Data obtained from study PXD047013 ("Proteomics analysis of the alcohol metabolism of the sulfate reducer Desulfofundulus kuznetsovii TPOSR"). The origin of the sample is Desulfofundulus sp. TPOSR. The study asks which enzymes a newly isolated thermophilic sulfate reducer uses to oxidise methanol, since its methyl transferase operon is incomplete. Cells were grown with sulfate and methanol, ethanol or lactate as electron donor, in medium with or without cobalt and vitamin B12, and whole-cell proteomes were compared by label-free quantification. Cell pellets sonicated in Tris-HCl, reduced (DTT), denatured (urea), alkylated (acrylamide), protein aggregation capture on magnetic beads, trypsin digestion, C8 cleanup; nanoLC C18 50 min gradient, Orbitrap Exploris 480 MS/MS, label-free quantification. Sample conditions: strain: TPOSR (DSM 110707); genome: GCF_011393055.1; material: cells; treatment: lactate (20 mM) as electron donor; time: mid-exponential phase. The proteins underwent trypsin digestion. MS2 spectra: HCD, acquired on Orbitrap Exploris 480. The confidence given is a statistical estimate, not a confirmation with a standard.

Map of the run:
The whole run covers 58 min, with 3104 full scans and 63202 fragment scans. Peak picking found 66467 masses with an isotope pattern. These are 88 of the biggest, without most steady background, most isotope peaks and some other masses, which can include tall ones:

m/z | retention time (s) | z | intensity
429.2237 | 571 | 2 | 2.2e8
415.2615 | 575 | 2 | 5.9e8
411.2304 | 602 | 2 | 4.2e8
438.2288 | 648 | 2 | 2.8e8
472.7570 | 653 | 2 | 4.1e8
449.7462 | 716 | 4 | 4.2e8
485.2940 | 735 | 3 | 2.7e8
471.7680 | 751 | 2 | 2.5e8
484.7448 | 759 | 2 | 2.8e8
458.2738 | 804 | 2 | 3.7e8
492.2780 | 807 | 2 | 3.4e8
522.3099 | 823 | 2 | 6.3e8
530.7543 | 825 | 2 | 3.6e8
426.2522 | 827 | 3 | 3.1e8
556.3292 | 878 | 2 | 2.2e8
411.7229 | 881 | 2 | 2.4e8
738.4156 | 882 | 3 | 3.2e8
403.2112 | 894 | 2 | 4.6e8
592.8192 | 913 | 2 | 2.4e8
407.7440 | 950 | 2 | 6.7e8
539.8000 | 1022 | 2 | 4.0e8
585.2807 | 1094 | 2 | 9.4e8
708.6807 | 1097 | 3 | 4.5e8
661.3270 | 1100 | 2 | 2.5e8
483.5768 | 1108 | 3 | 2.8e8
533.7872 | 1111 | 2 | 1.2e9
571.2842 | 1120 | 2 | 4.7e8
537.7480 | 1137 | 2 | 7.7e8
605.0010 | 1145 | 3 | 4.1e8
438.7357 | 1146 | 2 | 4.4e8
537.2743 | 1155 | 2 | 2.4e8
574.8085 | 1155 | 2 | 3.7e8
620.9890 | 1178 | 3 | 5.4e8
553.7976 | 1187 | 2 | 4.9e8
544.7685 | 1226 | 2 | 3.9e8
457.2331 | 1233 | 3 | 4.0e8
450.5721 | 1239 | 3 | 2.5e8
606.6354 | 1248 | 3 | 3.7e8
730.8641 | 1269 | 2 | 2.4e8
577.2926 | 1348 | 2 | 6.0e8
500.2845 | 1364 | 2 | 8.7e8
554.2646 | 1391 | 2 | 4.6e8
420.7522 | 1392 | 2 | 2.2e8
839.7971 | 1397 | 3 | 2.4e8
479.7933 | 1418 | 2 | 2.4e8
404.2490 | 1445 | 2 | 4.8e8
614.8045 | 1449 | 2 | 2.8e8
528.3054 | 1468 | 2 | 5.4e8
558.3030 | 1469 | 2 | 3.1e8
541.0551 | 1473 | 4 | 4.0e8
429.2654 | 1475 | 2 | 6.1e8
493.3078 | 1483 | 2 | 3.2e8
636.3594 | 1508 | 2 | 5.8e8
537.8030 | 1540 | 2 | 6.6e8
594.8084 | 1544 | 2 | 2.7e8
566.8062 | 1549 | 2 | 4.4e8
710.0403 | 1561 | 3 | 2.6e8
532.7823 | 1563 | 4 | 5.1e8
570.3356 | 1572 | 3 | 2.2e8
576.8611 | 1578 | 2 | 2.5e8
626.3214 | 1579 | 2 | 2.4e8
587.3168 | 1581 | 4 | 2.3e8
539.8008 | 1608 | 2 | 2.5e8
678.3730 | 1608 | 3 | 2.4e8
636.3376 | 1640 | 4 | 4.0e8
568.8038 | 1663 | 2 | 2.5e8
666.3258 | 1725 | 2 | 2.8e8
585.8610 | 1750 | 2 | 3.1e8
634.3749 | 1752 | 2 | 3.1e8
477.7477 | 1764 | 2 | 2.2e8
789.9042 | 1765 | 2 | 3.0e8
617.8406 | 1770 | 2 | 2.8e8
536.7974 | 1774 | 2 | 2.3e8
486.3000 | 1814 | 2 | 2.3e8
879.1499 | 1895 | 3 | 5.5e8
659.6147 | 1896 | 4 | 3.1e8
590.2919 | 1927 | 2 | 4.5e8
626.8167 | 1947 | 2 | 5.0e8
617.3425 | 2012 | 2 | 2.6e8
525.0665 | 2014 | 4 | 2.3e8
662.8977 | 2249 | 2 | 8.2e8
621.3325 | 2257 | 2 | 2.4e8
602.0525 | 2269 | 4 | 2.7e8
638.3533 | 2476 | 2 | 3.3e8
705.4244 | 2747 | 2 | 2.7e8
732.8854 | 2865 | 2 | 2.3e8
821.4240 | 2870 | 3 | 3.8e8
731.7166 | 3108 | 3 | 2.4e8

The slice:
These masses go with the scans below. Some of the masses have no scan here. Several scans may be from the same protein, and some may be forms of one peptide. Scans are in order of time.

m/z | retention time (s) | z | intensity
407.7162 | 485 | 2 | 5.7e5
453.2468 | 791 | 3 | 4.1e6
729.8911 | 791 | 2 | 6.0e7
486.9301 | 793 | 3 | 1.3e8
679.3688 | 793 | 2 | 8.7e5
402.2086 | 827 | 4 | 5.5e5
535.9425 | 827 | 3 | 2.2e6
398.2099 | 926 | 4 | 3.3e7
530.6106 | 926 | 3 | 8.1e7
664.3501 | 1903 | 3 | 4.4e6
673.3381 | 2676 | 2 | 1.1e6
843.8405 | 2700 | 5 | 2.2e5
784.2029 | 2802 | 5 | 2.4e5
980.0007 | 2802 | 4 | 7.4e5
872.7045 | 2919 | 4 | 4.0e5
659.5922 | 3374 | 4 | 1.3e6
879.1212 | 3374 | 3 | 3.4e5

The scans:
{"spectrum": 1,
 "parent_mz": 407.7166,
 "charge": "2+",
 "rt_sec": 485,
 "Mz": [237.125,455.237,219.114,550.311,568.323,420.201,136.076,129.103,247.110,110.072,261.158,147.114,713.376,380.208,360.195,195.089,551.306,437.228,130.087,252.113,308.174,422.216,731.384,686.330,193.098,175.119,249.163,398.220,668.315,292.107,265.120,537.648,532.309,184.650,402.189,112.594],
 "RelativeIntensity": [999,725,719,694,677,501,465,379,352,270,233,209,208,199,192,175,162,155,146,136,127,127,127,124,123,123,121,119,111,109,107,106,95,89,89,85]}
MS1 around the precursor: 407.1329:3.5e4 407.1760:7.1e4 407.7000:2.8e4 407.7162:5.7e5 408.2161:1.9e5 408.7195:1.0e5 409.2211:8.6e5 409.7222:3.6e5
Labelled peaks:
147.114	y1
261.158	y3
398.220	y4
455.237	y5
568.323	y6
731.384	y7
247.110	b2
360.195	b3
668.315	b7
129.103	y1-H2O
130.087	y1-NH3
380.208	y4-H2O
551.306	y6-NH3
219.114	a2
195.089	int. GH
252.113	int. GHG
308.174	int. IGH
110.072	H immonium
136.076	Y immonium
Interpretation: T[Dehydrated]YIGHGGK - probable

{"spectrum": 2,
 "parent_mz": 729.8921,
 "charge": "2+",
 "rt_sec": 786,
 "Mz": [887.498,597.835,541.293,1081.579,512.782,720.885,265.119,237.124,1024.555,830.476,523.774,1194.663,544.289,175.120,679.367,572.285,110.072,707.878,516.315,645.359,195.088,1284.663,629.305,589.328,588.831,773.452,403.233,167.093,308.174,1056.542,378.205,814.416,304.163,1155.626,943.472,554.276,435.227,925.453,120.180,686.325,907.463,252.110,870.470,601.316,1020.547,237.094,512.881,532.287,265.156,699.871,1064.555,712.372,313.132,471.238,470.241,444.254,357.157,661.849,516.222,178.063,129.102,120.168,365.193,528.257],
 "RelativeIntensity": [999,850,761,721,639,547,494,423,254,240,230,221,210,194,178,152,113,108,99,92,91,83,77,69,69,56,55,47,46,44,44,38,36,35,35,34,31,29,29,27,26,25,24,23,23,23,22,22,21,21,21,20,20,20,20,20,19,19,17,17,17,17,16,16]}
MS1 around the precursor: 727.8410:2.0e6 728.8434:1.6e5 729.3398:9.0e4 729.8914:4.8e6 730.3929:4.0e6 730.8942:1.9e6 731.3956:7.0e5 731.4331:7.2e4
Labelled peaks:
175.120	y1
304.163	y2
403.233	y3
516.315	y4
645.359	y5
773.452	y6
830.476	y7
887.498	y8
444.254	y8²⁺
1024.555	y9
512.782	y9²⁺
1081.579	y10
541.293	y10²⁺
1194.663	y11
597.835	y11²⁺
679.367	y12²⁺
265.119	b2
378.205	b3
435.227	b4
572.285	b5
629.305	b6
686.325	b7
814.416	b8
943.472	b9
1056.542	b10
1155.626	b11
1284.663	b12
870.470	y8-NH3
1064.555	y10-NH3
532.287	y10-H2O²⁺
588.831	y11-H2O²⁺
554.276	b5-H2O
925.453	b9-H2O
237.124	a2
544.289	a5
601.316	a6
720.885	parent-H2O²⁺
167.093	int. GH-CO
195.088	int. GH
252.110	int. GHG
308.174	int. IGH
365.193	int. IGHG
471.238	int. YIGH
110.072	H immonium
589.328	y11-H2O²⁺ iso1
Interpretation: TYIGHGGKEIVER - secure

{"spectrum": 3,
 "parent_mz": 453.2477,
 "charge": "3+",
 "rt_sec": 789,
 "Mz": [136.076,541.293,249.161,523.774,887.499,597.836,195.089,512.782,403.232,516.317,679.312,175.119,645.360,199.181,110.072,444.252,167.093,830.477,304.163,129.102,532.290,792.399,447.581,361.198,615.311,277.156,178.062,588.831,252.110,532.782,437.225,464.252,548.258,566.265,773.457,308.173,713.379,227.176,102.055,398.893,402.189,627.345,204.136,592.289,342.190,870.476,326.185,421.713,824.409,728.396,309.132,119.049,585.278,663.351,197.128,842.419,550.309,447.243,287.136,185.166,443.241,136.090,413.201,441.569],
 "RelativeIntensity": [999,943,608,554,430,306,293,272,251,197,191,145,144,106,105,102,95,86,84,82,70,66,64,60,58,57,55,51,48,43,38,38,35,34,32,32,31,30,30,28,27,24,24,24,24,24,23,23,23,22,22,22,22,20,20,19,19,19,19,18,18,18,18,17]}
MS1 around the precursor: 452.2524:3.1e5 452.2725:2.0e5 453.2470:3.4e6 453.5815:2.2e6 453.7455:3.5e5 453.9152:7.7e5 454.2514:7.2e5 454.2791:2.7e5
Compared with scan 2, this peptide measures about 101.05 Da lighter. The two peak together, so the shorter may have broken off the longer in the ion source. Recurring here: scan 2's y5, y6, y7, y8, y8²⁺, y9²⁺, y10²⁺ and y11²⁺. Moved by the same mass: that scan's b3 to 277.156 (b2 here), b7 to 585.278 (b6 here), b8 to 713.379 (b7 here), b9 to 842.419 (b8 here).
Labelled peaks:
175.119	y1
304.163	y2
403.232	y3
516.317	y4
645.360	y5
773.457	y6
830.477	y7
887.499	y8
444.252	y8²⁺
512.782	y9²⁺
342.190	y9³⁺
541.293	y10²⁺
361.198	y10³⁺
597.836	y11²⁺
398.893	y11³⁺
277.156	b2
585.278	b6
713.379	b7
842.419	b8
421.713	b8²⁺
287.136	y2-NH3
627.345	y5-H2O
870.476	y8-NH3
532.290	y10-H2O²⁺
532.782	y10-NH3²⁺
588.831	y11-H2O²⁺
824.409	b8-H2O
413.201	b8-NH3²⁺
249.161	a2
447.243	parent-H2O³⁺
167.093	int. GH-CO
195.089	int. GH
252.110	int. GHG
308.173	int. IGH
309.132	int. GHGG
102.055	E immonium
110.072	H immonium
136.076	Y immonium
Interpretation: YIGHGGKEIVER - secure

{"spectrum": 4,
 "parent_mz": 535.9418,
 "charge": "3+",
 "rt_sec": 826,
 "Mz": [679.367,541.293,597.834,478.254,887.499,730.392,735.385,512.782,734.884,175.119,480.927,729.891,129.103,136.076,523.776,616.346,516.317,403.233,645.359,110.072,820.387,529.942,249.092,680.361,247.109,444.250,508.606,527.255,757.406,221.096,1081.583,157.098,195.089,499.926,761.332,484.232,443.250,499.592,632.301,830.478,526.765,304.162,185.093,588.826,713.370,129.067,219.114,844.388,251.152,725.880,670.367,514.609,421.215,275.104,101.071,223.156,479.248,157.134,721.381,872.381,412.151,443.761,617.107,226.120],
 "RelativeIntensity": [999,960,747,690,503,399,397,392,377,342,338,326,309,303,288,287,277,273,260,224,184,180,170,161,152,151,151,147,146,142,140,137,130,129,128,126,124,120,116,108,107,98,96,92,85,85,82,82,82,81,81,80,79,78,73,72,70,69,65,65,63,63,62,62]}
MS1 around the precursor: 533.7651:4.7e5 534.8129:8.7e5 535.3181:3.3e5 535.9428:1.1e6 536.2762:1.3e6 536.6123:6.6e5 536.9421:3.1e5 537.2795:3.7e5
Against scan 2, the neutral mass is about 147.03 Da heavier. Shared peaks include scan 2's y7, y8, y8²⁺, y9²⁺, y10, y10²⁺, y11²⁺ and y12²⁺. Moved by the same mass: that scan's b2 to 412.151 (b3 here).
Labelled peaks:
175.119	y1
304.162	y2
403.233	y3
516.317	y4
645.359	y5
830.478	y7
887.499	y8
444.250	y8²⁺
512.782	y9²⁺
1081.583	y10
541.293	y10²⁺
597.834	y11²⁺
679.367	y12²⁺
729.891	y13²⁺
249.092	b2
412.151	b3
588.826	y11-H2O²⁺
670.367	y12-H2O²⁺
721.381	y13-NH3²⁺
185.093	b2-CH4SO
221.096	a2
514.609	parent-CH4SO³⁺
529.942	parent-H2O³⁺
195.089	int. GH
110.072	H immonium
136.076	Y immonium
730.392	y13²⁺ iso1
Interpretation: M[Oxidation]TYIGHGGKEIVER - secure

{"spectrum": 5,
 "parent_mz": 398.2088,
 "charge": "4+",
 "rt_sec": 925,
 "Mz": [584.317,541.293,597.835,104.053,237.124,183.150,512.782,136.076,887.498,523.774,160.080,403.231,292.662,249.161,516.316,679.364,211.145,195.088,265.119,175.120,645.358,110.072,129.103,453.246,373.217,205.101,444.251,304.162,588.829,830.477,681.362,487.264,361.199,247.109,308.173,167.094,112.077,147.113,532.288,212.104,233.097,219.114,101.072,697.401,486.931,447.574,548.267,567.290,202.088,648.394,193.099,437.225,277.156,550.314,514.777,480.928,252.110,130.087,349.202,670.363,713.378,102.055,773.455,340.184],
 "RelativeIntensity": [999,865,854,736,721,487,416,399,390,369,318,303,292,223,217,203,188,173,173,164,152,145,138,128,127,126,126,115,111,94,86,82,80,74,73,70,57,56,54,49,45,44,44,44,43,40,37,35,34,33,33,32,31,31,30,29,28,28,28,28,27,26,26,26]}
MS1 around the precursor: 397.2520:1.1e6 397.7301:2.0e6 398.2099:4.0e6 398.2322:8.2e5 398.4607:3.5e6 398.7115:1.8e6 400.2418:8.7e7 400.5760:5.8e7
Compared with scan 4, the neutral mass is about 16.00 Da lighter. Recurring here: scan 4's y5, y7, y8, y8²⁺, y9²⁺, y10²⁺, y11²⁺ and y12²⁺. Moved by the same mass: scan 4's b2 to 233.097.
Labelled peaks:
175.120	y1
304.162	y2
403.231	y3
516.316	y4
645.358	y5
773.455	y6
830.477	y7
887.498	y8
444.251	y8²⁺
512.782	y9²⁺
541.293	y10²⁺
361.199	y10³⁺
597.835	y11²⁺
679.364	y12²⁺
453.246	y12³⁺
340.184	y12⁴⁺
486.931	y13³⁺
233.097	b2
532.288	y10-H2O²⁺
588.829	y11-H2O²⁺
670.363	y12-H2O²⁺
205.101	a2
167.094	int. GH-CO
195.088	int. GH
237.124	int. TY-CO
247.109	int. TY-H2O
249.161	int. YI-CO
252.110	int. GHG
265.119	int. TY
277.156	int. YI
308.173	int. IGH
102.055	E immonium
104.053	M immonium
110.072	H immonium
136.076	Y immonium
Interpretation: MTYIGHGGKEIVER - secure

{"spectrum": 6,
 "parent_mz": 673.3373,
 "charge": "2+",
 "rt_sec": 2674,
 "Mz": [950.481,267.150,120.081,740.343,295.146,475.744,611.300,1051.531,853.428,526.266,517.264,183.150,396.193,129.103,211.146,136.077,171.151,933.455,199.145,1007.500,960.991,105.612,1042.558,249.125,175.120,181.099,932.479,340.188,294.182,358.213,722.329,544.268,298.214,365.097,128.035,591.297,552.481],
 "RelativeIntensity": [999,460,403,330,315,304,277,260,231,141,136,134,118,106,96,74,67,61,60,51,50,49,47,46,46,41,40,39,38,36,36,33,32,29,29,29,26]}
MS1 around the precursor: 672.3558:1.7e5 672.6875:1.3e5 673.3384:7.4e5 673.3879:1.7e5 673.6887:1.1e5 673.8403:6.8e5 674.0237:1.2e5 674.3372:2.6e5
Labelled peaks:
175.120	y1
611.300	y5
740.343	y6
853.428	y7
950.481	y8
475.744	y8²⁺
1051.531	y9
526.266	y9²⁺
295.146	b2
396.193	b3
722.329	y6-H2O
932.479	y8-H2O
933.455	y8-NH3
517.264	y9-H2O²⁺
267.150	a2
183.150	int. PL-CO
211.146	int. PL
249.125	int. FT
340.188	int. PLE
120.081	F immonium
Interpretation: FFTPLEGFMTR - secure

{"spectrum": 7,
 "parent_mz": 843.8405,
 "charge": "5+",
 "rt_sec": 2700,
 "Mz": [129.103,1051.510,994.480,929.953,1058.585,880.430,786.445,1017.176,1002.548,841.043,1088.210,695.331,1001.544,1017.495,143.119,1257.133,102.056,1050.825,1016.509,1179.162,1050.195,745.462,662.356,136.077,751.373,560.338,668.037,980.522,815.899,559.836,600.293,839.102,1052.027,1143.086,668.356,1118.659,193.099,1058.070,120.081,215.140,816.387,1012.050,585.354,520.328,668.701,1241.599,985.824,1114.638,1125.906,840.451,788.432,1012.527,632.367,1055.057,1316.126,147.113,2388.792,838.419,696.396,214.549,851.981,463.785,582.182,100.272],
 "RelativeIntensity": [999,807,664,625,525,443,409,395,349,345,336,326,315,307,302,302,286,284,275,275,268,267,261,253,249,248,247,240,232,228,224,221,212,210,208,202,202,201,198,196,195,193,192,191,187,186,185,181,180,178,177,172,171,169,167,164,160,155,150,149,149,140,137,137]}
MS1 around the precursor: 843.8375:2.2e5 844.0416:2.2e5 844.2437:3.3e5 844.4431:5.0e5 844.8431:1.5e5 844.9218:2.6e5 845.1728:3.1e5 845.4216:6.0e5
Labelled peaks:
147.113	y1
1241.599	y10
751.373	y12²⁺
815.899	y13²⁺
880.430	y14²⁺
929.953	y15²⁺
994.480	y16²⁺
1143.086	y19²⁺
1257.133	y21²⁺
838.419	y21³⁺
1016.509	y25³⁺
1050.195	y26³⁺
600.293	b6
851.981	b15²⁺
1001.544	b18²⁺
668.037	b18³⁺
1058.070	b19²⁺
1114.638	b20²⁺
1179.162	b21²⁺
786.445	b21³⁺
129.103	y1-H2O
143.119	a2
840.451	parent-NH3⁵⁺
102.056	E immonium
120.081	F immonium
136.077	Y immonium
Interpretation: GIKEGDKLLLTYQDKPMAILEVEEIFTYDKQEMAQK - probable

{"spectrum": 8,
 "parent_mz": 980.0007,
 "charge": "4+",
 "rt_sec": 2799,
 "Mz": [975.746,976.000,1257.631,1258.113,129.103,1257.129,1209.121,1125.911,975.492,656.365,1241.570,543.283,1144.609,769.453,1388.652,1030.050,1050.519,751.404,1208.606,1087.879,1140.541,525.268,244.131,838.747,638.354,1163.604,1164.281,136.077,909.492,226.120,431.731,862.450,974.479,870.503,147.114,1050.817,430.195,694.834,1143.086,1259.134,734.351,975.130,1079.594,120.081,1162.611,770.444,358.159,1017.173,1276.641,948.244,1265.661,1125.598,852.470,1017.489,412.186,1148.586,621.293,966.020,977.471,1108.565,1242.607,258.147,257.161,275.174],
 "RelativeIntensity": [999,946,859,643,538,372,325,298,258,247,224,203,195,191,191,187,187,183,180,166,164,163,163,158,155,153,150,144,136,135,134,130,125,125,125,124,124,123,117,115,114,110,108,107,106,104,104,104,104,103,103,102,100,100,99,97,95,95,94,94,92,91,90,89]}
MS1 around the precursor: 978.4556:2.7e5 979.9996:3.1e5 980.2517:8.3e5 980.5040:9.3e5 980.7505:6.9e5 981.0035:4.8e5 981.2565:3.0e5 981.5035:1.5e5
Compared with scan 7, the neutral mass is about 298.19 Da lighter. Shared peaks include that scan's y1, y19²⁺ and y21²⁺. Shifted by that mass, divided by the ion's charge: that scan's b21²⁺ to 1030.050 (b18²⁺ here).
Labelled peaks:
147.114	y1
275.174	y2
734.351	y6
862.450	y7
431.731	y7²⁺
977.471	y8
1140.541	y9
1241.570	y10
621.293	y10²⁺
1388.652	y11
694.834	y11²⁺
1143.086	y19²⁺
1257.129	y21²⁺
1087.879	y27³⁺
430.195	b4
543.283	b5
656.365	b6
769.453	b7
870.503	b8
1276.641	b11
751.404	b13²⁺
1030.050	b18²⁺
1079.594	b19²⁺
1208.606	b21²⁺
1257.631	b32³⁺
129.103	y1-H2O
257.161	y2-H2O
258.147	y2-NH3
412.186	b4-H2O
525.268	b5-H2O
638.354	b6-H2O
852.470	b8-H2O
1144.609	b10-NH3
975.492	parent-H2O⁴⁺
975.746	parent-NH3⁴⁺
244.131	int. DK
120.081	F immonium
136.077	Y immonium
976.000	parent-NH3⁴⁺ iso1
Interpretation: EGDKLLLTYQDKPMAILEVEEIFTYDKQEMAQK - secure

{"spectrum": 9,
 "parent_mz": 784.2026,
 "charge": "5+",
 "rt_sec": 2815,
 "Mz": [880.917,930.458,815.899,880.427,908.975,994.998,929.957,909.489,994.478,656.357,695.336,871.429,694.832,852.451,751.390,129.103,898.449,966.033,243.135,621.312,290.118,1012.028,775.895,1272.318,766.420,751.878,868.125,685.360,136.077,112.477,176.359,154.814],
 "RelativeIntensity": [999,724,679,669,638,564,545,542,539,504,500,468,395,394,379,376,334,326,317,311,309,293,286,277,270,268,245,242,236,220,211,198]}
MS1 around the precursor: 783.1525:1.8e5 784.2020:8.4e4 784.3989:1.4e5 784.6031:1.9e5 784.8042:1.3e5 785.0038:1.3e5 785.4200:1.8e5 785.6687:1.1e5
The same neutral mass as scan 8, at another charge and at about the same time. Recurring here: scan 8's b6, b13²⁺ and y11²⁺.
Labelled peaks:
621.312	y10²⁺
694.832	y11²⁺
815.899	y13²⁺
880.427	y14²⁺
929.957	y15²⁺
994.478	y16²⁺
656.357	b6
751.390	b13²⁺
852.451	b15²⁺
908.975	b16²⁺
129.103	y1-H2O
871.429	y14-H2O²⁺
136.077	Y immonium
695.336	y11²⁺ iso1
930.458	y15²⁺ iso1
Interpretation: EGDKLLLTYQDKPMAILEVEEIFTYDKQEMAQK - probable

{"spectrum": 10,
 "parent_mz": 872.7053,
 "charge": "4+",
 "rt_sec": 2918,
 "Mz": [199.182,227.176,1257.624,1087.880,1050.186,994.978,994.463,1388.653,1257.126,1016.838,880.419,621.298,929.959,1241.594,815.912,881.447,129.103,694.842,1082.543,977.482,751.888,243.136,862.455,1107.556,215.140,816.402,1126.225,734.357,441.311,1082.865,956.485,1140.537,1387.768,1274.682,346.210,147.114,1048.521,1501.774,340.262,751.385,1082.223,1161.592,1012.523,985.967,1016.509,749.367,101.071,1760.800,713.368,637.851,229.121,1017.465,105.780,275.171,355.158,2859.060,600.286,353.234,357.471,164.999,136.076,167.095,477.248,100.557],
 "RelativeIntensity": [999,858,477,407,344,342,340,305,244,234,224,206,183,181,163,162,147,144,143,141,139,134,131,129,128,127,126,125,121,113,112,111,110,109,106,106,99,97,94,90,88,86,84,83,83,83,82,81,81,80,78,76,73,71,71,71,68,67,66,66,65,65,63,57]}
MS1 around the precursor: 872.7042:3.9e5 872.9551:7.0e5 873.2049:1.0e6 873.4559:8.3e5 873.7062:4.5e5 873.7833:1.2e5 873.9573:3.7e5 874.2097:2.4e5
Against scan 8, the neutral mass is about 429.18 Da lighter. Shared peaks include scan 8's y8, y9, y10, y10²⁺, y11, y11²⁺, y21²⁺ and y27³⁺. Moved by the same mass: scan 8's b6 to 227.176 (b2 here), b7 to 340.262 (b3 here), b8 to 441.311 (b4 here).
Labelled peaks:
147.114	y1
275.171	y2
346.210	y3
477.248	y4
734.357	y6
862.455	y7
977.482	y8
1140.537	y9
1241.594	y10
621.298	y10²⁺
1388.653	y11
694.842	y11²⁺
1501.774	y12
751.385	y12²⁺
815.912	y13²⁺
880.419	y14²⁺
929.959	y15²⁺
994.463	y16²⁺
1107.556	y18²⁺
1257.126	y21²⁺
1016.509	y25³⁺
1050.186	y26³⁺
1087.880	y27³⁺
227.176	b2
340.262	b3
441.311	b4
1274.682	b11
637.851	b11²⁺
1387.768	b12
129.103	y1-H2O
985.967	y16-NH3²⁺
199.182	a2
215.140	int. LT
229.121	int. EV
243.136	int. LE
101.071	Q immonium
136.076	Y immonium
751.888	y12²⁺ iso1
1016.838	y25³⁺ iso1
1257.624	y21²⁺ iso1
Interpretation: LLLTYQDKPMAILEVEEIFTYDKQEMAQK - secure

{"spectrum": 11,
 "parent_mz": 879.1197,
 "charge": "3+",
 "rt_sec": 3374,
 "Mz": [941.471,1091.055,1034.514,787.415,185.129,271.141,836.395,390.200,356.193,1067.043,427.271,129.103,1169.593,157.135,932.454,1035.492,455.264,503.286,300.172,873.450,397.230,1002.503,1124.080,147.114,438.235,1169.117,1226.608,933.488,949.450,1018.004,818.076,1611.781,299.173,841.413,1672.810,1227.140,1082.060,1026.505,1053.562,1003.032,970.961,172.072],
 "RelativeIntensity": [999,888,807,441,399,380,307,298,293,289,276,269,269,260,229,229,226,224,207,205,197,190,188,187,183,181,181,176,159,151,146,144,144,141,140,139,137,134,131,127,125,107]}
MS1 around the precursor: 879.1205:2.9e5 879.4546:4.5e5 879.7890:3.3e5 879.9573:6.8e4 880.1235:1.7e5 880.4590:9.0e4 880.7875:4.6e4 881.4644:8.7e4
Labelled peaks:
147.114	y1
390.200	y3
503.286	y4
949.450	y8
836.395	y14²⁺
941.471	y16²⁺
1034.514	y17²⁺
1091.055	y18²⁺
185.129	b2
299.173	b3
356.193	b4
455.264	b5
129.103	y1-H2O
932.454	y16-H2O²⁺
1082.060	y18-H2O²⁺
438.235	b5-NH3
157.135	a2
427.271	a5
873.450	parent-NH3³⁺
172.072	int. NG
271.141	int. NGV
300.172	int. LW
Interpretation: LANGVLWPIPIVFDISTEEINEK with a calcium ion in place of two protons (+37.947 Da) (unlocalised) - probable

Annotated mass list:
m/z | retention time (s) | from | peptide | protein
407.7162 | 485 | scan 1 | T[Dehydrated]YIGHGGK | sulfate adenylyltransferase (A0A1M6L4S9)
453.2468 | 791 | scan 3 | YIGHGGKEIVER | sulfate adenylyltransferase (A0A1M6L4S9)
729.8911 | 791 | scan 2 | TYIGHGGKEIVER | sulfate adenylyltransferase (A0A1M6L4S9)
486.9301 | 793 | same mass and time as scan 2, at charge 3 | TYIGHGGKEIVER | sulfate adenylyltransferase (A0A1M6L4S9)
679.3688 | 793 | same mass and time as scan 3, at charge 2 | YIGHGGKEIVER | sulfate adenylyltransferase (A0A1M6L4S9)
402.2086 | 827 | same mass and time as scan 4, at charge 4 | M[Oxidation]TYIGHGGKEIVER | sulfate adenylyltransferase (A0A1M6L4S9)
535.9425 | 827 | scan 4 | M[Oxidation]TYIGHGGKEIVER | sulfate adenylyltransferase (A0A1M6L4S9)
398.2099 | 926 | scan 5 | MTYIGHGGKEIVER | sulfate adenylyltransferase (A0A1M6L4S9)
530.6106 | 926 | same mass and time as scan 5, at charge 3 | MTYIGHGGKEIVER | sulfate adenylyltransferase (A0A1M6L4S9)
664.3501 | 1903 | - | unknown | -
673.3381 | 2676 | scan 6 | FFTPLEGFMTR | sulfate adenylyltransferase (A0A1M6L4S9)
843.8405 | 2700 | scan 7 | GIKEGDKLLLTYQDKPMAILEVEEIFTYDKQEMAQK | sulfate adenylyltransferase (A0A1M6L4S9)
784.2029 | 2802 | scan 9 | EGDKLLLTYQDKPMAILEVEEIFTYDKQEMAQK | sulfate adenylyltransferase (A0A1M6L4S9)
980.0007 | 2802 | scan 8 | EGDKLLLTYQDKPMAILEVEEIFTYDKQEMAQK | sulfate adenylyltransferase (A0A1M6L4S9)
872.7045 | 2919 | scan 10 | LLLTYQDKPMAILEVEEIFTYDKQEMAQK | sulfate adenylyltransferase (A0A1M6L4S9)
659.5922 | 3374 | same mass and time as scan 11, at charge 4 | LANGVLWPIPIVFDISTEEINEK + a calcium ion in place of two protons (+37.947 Da) (site open) | sulfate adenylyltransferase (A0A1M6L4S9)
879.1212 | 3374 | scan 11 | LANGVLWPIPIVFDISTEEINEK + a calcium ion in place of two protons (+37.947 Da) (site open) | sulfate adenylyltransferase (A0A1M6L4S9)

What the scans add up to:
- Scans 1, 2, 3, 4, 5, 6, 7, 8, 9, 10 and 11: 9 peptides of sulfate adenylyltransferase (SAMN02745219_03055, A0A1M6L4S9, Desulfofundulus thermosubterraneus). These scans cover residues 1-14, 48-58 and 70-128 of its 420 residues.